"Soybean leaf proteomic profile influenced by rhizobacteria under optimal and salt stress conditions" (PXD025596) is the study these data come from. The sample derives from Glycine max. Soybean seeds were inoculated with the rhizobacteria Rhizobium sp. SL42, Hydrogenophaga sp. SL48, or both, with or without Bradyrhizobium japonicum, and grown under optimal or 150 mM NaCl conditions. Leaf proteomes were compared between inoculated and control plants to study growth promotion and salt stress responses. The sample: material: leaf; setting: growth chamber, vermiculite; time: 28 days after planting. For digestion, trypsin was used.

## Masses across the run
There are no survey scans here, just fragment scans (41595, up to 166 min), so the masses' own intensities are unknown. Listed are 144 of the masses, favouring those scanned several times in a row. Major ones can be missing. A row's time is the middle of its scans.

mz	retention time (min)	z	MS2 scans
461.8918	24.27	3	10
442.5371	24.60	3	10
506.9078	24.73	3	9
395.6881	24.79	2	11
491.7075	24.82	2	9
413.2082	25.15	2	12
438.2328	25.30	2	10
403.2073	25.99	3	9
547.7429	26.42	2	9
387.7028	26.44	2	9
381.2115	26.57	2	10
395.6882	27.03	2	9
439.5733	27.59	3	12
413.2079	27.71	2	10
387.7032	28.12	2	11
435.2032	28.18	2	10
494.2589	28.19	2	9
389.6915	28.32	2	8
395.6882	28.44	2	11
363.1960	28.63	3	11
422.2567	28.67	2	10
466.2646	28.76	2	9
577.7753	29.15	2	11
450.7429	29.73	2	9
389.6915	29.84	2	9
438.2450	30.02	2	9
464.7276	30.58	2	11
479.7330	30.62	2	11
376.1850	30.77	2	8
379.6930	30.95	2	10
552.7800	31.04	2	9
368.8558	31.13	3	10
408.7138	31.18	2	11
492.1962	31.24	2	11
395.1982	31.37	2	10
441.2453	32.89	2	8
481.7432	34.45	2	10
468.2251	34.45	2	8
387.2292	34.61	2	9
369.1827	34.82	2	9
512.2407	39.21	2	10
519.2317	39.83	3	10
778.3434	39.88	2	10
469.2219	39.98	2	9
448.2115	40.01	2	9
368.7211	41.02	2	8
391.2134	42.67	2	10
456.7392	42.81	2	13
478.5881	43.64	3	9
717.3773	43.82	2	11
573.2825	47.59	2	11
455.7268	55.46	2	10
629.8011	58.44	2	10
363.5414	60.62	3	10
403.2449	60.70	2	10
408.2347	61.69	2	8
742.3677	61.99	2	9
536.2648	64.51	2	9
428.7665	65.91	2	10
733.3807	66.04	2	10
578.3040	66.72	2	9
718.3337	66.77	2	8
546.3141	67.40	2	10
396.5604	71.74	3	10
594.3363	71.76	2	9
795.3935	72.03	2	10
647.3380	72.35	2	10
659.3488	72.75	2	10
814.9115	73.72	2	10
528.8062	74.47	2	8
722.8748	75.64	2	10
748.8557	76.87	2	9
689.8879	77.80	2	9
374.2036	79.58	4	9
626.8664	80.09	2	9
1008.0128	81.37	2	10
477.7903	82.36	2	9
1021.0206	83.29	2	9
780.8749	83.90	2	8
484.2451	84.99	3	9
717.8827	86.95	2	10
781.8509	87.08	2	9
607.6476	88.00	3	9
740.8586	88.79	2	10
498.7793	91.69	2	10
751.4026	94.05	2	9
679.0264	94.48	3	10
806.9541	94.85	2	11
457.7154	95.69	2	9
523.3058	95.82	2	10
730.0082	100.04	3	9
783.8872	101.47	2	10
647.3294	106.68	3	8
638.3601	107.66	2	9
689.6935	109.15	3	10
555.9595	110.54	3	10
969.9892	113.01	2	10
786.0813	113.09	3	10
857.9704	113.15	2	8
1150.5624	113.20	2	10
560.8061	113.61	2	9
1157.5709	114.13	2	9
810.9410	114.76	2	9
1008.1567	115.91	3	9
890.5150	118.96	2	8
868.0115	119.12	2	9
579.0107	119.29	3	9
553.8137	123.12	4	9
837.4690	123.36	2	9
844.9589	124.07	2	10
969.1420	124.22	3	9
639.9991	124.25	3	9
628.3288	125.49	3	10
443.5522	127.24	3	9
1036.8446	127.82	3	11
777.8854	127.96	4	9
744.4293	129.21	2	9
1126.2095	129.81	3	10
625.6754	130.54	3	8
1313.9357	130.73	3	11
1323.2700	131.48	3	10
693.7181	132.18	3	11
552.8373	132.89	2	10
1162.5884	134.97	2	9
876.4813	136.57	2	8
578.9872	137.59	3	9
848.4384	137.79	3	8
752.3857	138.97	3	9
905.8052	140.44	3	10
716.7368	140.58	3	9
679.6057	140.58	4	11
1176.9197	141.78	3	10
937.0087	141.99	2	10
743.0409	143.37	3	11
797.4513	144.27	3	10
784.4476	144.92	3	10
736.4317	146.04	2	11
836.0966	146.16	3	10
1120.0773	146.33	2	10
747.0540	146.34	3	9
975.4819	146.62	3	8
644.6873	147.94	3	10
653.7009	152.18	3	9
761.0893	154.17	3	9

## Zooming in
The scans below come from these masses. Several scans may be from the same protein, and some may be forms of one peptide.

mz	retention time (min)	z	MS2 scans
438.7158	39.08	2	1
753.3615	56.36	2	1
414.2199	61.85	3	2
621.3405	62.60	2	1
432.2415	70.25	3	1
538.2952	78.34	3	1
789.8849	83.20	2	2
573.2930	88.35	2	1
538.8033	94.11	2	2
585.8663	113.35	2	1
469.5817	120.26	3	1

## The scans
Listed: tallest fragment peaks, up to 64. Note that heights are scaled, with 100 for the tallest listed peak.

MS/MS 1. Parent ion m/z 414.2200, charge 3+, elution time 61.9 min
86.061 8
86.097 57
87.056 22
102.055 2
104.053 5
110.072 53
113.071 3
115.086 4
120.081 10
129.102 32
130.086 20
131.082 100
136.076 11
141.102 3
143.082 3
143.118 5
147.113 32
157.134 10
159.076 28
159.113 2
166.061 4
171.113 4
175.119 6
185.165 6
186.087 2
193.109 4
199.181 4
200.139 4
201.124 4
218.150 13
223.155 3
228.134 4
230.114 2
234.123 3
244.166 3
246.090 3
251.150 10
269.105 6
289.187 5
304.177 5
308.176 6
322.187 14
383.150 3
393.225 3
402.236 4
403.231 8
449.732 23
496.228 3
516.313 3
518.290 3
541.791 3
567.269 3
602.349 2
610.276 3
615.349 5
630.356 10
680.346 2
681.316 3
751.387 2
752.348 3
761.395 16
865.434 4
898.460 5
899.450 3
Peak identities: y1+ at 147.113 | y2+ at 218.150 | y3+ at 289.187 | y4+ at 403.231 | y5+ at 516.313 | y6+ at 630.356 | y7+ at 761.395 | y8+ at 898.460 | y8++ at 449.732 | y10++ at 541.791 | b2+ at 159.076 | b3+ at 230.114 | y1-H2O+ at 129.102 | y1-NH3+ at 130.086 | y2-H2O+ at 200.139 | y2-NH3+ at 201.124 | a2+ at 131.082 | internal AA-CO at 115.086 | internal AA at 143.082 | internal NA at 186.087 | internal LH-CO at 223.155 | internal NI at 228.134 | internal MN at 246.090 | internal LH at 251.150 | internal HM at 269.105 | internal ALH at 322.187 | internal HMN at 383.150 | internal AALH at 393.225 | imm. L/I at 86.097 | imm. N at 87.056 | imm. M at 104.053 | imm. H at 110.072
Sequence: SAALHMNINAAK
Estimated probability: 99%
Protein: T-complex protein 1 subunit zeta (LOC100811946, I1N5D5)

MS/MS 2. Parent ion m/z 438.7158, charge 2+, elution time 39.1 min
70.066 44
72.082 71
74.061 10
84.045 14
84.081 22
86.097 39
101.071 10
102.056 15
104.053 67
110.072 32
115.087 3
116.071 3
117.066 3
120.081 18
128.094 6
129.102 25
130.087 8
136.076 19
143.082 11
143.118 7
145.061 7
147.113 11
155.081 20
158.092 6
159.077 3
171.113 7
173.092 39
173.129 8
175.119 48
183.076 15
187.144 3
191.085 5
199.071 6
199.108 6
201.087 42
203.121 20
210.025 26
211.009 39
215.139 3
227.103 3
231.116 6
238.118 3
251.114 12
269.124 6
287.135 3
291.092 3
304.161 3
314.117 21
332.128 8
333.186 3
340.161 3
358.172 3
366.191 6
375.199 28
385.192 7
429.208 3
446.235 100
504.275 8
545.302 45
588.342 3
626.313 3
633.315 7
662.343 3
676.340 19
Peak identities: y1+ at 175.119 | y2+ at 304.161 | y3+ at 375.199 | y4+ at 446.235 | y5+ at 545.302 | y6+ at 676.340 | b2+ at 201.087 | b3+ at 332.128 | y1-NH3+ at 158.092 | y2-NH3+ at 287.135 | y3-NH3+ at 358.172 | y4-NH3+ at 429.208 | b2-H2O+ at 183.076 | b3-H2O+ at 314.117 | a1+ at 102.056 | a2+ at 173.092 | internal AA-CO at 115.087 | internal AA at 143.082 | internal VA-CO at 143.118 | internal VA at 171.113 | internal MV-CO at 203.121 | internal MV at 231.116 | imm. V at 72.082 | imm. E-H2O at 84.045 | imm. M at 104.053
Sequence: EAMVAAER
Estimated probability: 99%
Protein: T-complex protein 1 subunit zeta (LOC100811946, I1N5D5)

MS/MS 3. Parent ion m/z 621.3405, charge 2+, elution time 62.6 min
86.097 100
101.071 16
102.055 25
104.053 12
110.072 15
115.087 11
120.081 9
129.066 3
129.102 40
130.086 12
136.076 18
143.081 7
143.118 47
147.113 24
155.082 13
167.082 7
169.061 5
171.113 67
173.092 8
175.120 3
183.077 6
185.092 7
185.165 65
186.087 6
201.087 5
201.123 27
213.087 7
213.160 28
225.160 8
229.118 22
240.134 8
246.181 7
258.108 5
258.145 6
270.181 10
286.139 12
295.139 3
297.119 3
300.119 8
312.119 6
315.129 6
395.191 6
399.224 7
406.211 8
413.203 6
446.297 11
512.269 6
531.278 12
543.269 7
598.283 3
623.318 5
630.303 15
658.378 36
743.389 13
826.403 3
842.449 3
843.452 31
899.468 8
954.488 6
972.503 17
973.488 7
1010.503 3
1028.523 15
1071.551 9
Peak identities: y1+ at 147.113 | y2+ at 246.181 | y4+ at 446.297 | y6+ at 658.378 | y8+ at 843.452 | y9+ at 972.503 | b2+ at 171.113 | b3+ at 270.181 | b4+ at 399.224 | y1-H2O+ at 129.102 | y1-NH3+ at 130.086 | y9-H2O+ at 954.488 | a2+ at 143.118 | internal PD-CO at 185.092 | internal IV-CO at 185.165 | internal GQ at 186.087 | internal SI at 201.123 | internal PD at 213.087 | internal IV at 213.160 | internal VE at 229.118 | internal VEG at 286.139 | internal EGQ-H2O at 297.119 | internal PDS at 300.119 | internal EGQ at 315.129 | internal PDSI at 413.203 | internal PDSIV at 512.269 | imm. L/I at 86.097 | imm. Q at 101.071 | imm. E at 102.055
Sequence: VAVEGQPDSIVK
Estimated probability: 99%
Protein: Dynamin-related protein 5A (Q39828)

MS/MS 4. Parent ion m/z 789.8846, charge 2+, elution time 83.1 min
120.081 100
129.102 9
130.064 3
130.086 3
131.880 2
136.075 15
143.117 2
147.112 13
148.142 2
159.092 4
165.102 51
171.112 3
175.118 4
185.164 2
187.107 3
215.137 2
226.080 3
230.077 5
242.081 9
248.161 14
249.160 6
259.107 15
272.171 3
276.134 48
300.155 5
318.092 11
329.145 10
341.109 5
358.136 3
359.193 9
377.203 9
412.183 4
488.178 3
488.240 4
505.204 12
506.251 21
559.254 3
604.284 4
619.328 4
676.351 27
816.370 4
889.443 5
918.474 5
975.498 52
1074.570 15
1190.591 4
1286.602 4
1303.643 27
Peak identities: y1+ at 147.112 | y2+ at 248.161 | y3+ at 377.203 | y4+ at 506.251 | y5+ at 619.328 | y6+ at 676.351 | y8+ at 918.474 | y9+ at 975.498 | y10+ at 1074.570 | y12+ at 1303.643 | b2+ at 276.134 | b4+ at 505.204 | y1-H2O+ at 129.102 | y1-NH3+ at 130.086 | y3-H2O+ at 359.193 | y4-H2O+ at 488.240 | y12-NH3+ at 1286.602 | b2-NH3+ at 259.107 | b4-NH3+ at 488.178 | internal LG-CO at 143.117 | internal LG at 171.112 | internal ND at 230.077 | internal GEL at 300.155 | internal NDV at 329.145 | internal QND at 358.136 | imm. F at 120.081
Sequence: FQNDVGELGIEETK
Estimated probability: 99%
Protein: Translation initiation factor IF-3 (LOC100791411, I1JGR6)

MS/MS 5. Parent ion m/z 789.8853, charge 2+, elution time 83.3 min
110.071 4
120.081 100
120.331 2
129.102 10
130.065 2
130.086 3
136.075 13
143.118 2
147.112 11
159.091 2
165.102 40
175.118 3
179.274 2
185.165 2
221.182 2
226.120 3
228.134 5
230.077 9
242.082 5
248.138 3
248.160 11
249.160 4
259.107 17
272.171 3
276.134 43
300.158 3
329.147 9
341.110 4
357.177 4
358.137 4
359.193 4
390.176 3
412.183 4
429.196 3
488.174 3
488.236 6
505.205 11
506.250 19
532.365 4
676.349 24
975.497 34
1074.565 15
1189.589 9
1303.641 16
Same precursor as scan 4 and at about the same time. Shared peaks include scan 4's b4+, y1+, y2+, y4+, y6+, y9+, y10+ and y12+.
Peak identities: y1+ at 147.112 | y2+ at 248.160 | y4+ at 506.250 | y6+ at 676.349 | y9+ at 975.497 | y10+ at 1074.565 | y11+ at 1189.589 | y12+ at 1303.641 | b2+ at 276.134 | b3+ at 390.176 | b4+ at 505.205 | y1-H2O+ at 129.102 | y1-NH3+ at 130.086 | y3-H2O+ at 359.193 | y4-H2O+ at 488.236 | b2-NH3+ at 259.107 | b4-NH3+ at 488.174 | a2+ at 248.138 | internal ND at 230.077 | internal NDV at 329.147 | internal GELG at 357.177 | internal QND at 358.137 | internal GIEE at 429.196 | imm. F at 120.081
Sequence: FQNDVGELGIEETK
Estimated probability: 99%
Protein: Translation initiation factor IF-3 (LOC100791411, I1JGR6)

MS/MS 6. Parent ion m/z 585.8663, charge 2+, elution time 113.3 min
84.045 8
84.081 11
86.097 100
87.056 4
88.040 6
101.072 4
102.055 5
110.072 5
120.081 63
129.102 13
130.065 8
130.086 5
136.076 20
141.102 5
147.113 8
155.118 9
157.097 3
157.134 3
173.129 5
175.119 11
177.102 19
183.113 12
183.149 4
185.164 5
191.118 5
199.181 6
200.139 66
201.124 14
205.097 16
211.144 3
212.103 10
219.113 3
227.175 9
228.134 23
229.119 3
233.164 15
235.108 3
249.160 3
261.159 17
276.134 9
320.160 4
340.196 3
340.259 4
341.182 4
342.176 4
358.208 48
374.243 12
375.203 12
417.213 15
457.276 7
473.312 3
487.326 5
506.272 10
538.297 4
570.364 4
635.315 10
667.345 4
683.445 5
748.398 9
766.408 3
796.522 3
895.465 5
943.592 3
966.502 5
Peak identities: y1+ at 147.113 | y2+ at 261.159 | y3+ at 358.208 | y4+ at 457.276 | y5+ at 570.364 | y6+ at 683.445 | y7+ at 796.522 | y8+ at 943.592 | b2+ at 228.134 | b3+ at 375.203 | y1-H2O+ at 129.102 | y1-NH3+ at 130.086 | y3-H2O+ at 340.196 | y3-NH3+ at 341.182 | a1+ at 87.056 | a2+ at 200.139 | internal II-CO at 199.181 | internal PN at 212.103 | internal II at 227.175 | internal IIL at 340.259 | internal IFI at 374.243 | internal IFII at 487.326 | imm. K-NH3 at 84.081 | imm. L/I at 86.097 | imm. F at 120.081
Sequence: NIFIILVPNK
Estimated probability: 99%
Protein: Translation initiation factor IF-3 (LOC100791411, I1JGR6)

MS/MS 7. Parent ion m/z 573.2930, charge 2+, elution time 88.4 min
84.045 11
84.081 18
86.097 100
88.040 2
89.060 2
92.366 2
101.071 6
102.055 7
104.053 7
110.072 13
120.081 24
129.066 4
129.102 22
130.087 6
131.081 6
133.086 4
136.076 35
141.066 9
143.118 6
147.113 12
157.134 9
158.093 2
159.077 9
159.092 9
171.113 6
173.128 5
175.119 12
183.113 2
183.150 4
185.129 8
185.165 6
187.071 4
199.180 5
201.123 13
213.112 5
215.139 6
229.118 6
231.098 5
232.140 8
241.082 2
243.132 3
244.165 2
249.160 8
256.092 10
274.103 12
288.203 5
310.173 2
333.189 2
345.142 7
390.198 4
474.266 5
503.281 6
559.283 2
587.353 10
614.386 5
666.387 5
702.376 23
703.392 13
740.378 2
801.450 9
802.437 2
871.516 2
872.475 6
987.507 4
Peak identities: y1+ at 175.119 | y2+ at 232.140 | y4+ at 474.266 | y5+ at 587.353 | y6+ at 702.376 | y7+ at 801.450 | y8+ at 872.475 | y9+ at 987.507 | b2+ at 159.077 | b3+ at 274.103 | b4+ at 345.142 | y1-NH3+ at 158.093 | b2-H2O+ at 141.066 | b3-H2O+ at 256.092 | a2+ at 131.081 | internal AV-CO at 143.118 | internal AV at 171.113 | internal DA at 187.071 | internal DI-CO at 201.123 | internal LE-CO at 215.139 | internal DI at 229.118 | internal LE at 243.132 | imm. E-H2O at 84.045 | imm. L/I at 86.097 | imm. D at 88.040 | imm. E at 102.055
Sequence: GTDAVDILEGR
Estimated probability: 99%
Protein: Dynamin-related protein 5A (Q39828)

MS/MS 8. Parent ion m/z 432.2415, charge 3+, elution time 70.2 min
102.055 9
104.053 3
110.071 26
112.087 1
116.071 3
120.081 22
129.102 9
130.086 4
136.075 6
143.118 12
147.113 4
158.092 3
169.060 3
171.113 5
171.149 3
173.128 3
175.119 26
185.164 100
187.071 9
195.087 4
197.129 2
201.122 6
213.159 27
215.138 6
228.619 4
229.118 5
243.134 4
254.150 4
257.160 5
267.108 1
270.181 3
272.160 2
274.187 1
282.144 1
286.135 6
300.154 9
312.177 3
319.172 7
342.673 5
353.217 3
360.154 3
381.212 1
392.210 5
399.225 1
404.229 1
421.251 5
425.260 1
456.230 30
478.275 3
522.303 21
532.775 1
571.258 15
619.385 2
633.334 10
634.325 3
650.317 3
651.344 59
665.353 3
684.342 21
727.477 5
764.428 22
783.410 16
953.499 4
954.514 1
Peak identities: y1+ at 175.119 | y3+ at 319.172 | y4+ at 456.230 | y4++ at 228.619 | y5+ at 571.258 | y5++ at 286.135 | y6+ at 684.342 | y6++ at 342.673 | y7+ at 783.410 | y7++ at 392.210 | b2+ at 213.159 | b4+ at 399.225 | y1-NH3+ at 158.092 | y10-H2O++ at 532.775 | b4-H2O+ at 381.212 | a2+ at 185.164 | internal GI-CO at 143.118 | internal EG-H2O at 169.060 | internal GI at 171.113 | internal EG at 187.071 | internal HG at 195.087 | internal VE-CO at 201.122 | internal VE at 229.118 | internal GIV at 270.181 | internal EGI-H2O at 282.144 | internal EGI at 300.154 | imm. E at 102.055 | imm. H at 110.071 | imm. R-NH3 at 112.087
Sequence: LVEGIVLDHGSR
Estimated probability: 99%
Protein: T-complex protein 1 subunit zeta (LOC100811946, I1N5D5)

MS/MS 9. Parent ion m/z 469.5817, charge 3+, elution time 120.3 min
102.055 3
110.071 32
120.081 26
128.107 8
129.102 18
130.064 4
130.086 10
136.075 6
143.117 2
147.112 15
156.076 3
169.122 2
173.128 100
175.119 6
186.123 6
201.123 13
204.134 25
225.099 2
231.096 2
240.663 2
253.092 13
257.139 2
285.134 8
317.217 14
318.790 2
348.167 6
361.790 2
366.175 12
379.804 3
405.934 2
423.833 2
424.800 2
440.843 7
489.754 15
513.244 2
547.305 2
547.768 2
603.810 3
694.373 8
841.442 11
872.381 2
Peak identities: y1+ at 147.112 | y2+ at 204.134 | y3+ at 317.217 | y5+ at 547.305 | y6+ at 694.373 | y7+ at 841.442 | y8++ at 489.754 | y10++ at 603.810 | b2+ at 201.123 | y1-H2O+ at 129.102 | y1-NH3+ at 130.086 | y2-H2O+ at 186.123 | a2+ at 173.128 | internal DH-CO at 225.099 | internal TE at 231.096 | internal DH at 253.092 | internal HF-CO at 257.139 | internal HF at 285.134 | internal LDH at 366.175 | internal LDHF at 513.244 | imm. E at 102.055 | imm. H at 110.071 | imm. F at 120.081
Sequence: SLLDHFFTELGK
Estimated probability: 99%
Protein: Dynamin-related protein 5A (Q39828)

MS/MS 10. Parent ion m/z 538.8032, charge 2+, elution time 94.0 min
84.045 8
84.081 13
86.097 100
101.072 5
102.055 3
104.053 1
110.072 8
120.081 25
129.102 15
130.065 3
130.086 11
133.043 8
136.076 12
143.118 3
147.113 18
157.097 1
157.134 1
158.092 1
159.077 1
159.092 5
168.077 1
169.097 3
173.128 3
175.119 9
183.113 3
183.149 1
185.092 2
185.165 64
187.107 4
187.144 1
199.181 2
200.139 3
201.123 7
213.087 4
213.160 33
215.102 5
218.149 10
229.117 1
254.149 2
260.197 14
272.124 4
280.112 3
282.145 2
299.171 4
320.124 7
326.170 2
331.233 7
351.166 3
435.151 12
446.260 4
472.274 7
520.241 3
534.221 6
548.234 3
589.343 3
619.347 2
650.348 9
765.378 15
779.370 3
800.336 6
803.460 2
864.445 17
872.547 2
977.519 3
Peak identities: y1+ at 147.113 | y2+ at 218.149 | y3+ at 331.233 | y4+ at 446.260 | y6+ at 650.348 | y7+ at 765.378 | y8+ at 864.445 | y9+ at 977.519 | b2+ at 213.160 | y1-H2O+ at 129.102 | y1-NH3+ at 130.086 | y2-H2O+ at 200.139 | y2-NH3+ at 201.123 | a2+ at 185.165 | internal VD-CO at 187.107 | internal VD at 215.102 | internal DI at 229.117 | internal VDG at 272.124 | internal DGF at 320.124 | internal DGFD at 435.151 | imm. K-NH3 at 84.081 | imm. L/I at 86.097 | imm. F at 120.081
Sequence: VLVDGFDIAK
Estimated probability: 99%
Protein: T-complex protein 1 subunit zeta (LOC100811946, I1N5D5)

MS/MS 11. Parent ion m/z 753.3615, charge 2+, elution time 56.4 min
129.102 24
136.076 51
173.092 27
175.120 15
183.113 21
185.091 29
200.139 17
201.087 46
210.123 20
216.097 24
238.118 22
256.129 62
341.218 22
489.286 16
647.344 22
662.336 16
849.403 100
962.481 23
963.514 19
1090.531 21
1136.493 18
Peak identities: y1+ at 175.120 | y5+ at 489.286 | y7+ at 647.344 | y9+ at 849.403 | y10+ at 962.481 | y11+ at 1090.531 | b2+ at 201.087 | a2+ at 173.092 | internal SQ at 216.097
Sequence: AESQQISDASGSIGR
Estimated probability: 99%
Protein: Exocyst complex component Sec10 (LOC100788897, A0A0R0FSS2)

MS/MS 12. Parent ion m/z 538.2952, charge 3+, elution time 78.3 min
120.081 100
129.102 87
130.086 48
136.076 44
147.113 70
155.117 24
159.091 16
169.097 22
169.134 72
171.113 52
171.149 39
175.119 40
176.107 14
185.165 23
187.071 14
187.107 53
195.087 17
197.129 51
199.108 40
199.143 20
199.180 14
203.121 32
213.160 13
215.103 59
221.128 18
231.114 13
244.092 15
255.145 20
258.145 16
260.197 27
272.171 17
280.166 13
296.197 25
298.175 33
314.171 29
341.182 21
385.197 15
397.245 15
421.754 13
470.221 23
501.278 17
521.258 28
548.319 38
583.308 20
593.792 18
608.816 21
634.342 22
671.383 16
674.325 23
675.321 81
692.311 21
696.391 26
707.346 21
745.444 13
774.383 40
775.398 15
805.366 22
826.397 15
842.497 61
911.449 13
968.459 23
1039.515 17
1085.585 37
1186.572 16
Peak identities: y1+ at 147.113 | y2+ at 260.197 | y6+ at 745.444 | y7+ at 842.497 | y7++ at 421.754 | y10+ at 1085.585 | y11++ at 608.816 | b2+ at 199.108 | b3+ at 298.175 | b4+ at 397.245 | y1-H2O+ at 129.102 | y1-NH3+ at 130.086 | b3-H2O+ at 280.166 | a2+ at 171.113 | internal GGE at 244.092 | internal PVV at 296.197 | internal PDK at 341.182 | internal EPDK at 470.221 | internal PDKEI at 583.308 | internal PDKEIL at 696.391
Sequence: TPVVMGGEPDKEILK
Estimated probability: 90%
Protein: T-complex protein 1 subunit zeta (LOC100811946, I1N5D5)

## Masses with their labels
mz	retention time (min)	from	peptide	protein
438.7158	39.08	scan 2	EAMVAAER	T-complex protein 1 subunit zeta (I1N5D5)
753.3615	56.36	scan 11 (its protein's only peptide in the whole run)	AESQQISDASGSIGR	Exocyst complex component Sec10 (A0A0R0FSS2) (rests on one peptide)
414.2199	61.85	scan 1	SAALHMNINAAK	T-complex protein 1 subunit zeta (I1N5D5)
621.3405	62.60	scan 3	VAVEGQPDSIVK	Dynamin-related protein 5A (Q39828)
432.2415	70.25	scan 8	LVEGIVLDHGSR	T-complex protein 1 subunit zeta (I1N5D5)
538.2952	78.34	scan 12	TPVVMGGEPDKEILK	T-complex protein 1 subunit zeta (I1N5D5)
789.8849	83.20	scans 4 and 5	FQNDVGELGIEETK	Translation initiation factor IF-3 (I1JGR6)
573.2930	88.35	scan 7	GTDAVDILEGR	Dynamin-related protein 5A (Q39828)
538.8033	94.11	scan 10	VLVDGFDIAK	T-complex protein 1 subunit zeta (I1N5D5)
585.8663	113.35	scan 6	NIFIILVPNK	Translation initiation factor IF-3 (I1JGR6)
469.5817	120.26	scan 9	SLLDHFFTELGK	Dynamin-related protein 5A (Q39828)

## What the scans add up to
- Scans 1, 2, 8, 10 and 12: 5 peptides of T-complex protein 1 subunit zeta (LOC100811946, I1N5D5). These scans cover residues 16-27, 117-126, 138-152, 209-220 and 260-267 of its 535 residues.
- Scans 3, 7 and 9: 3 peptides of Dynamin-related protein 5A (Q39828). These scans cover residues 149-160, 219-229 and 555-566 of its 610 residues.
- Scans 4, 5 and 6: 2 peptides of Translation initiation factor IF-3 (LOC100791411, I1JGR6). These scans cover residues 220-233 and 239-248 of its 275 residues.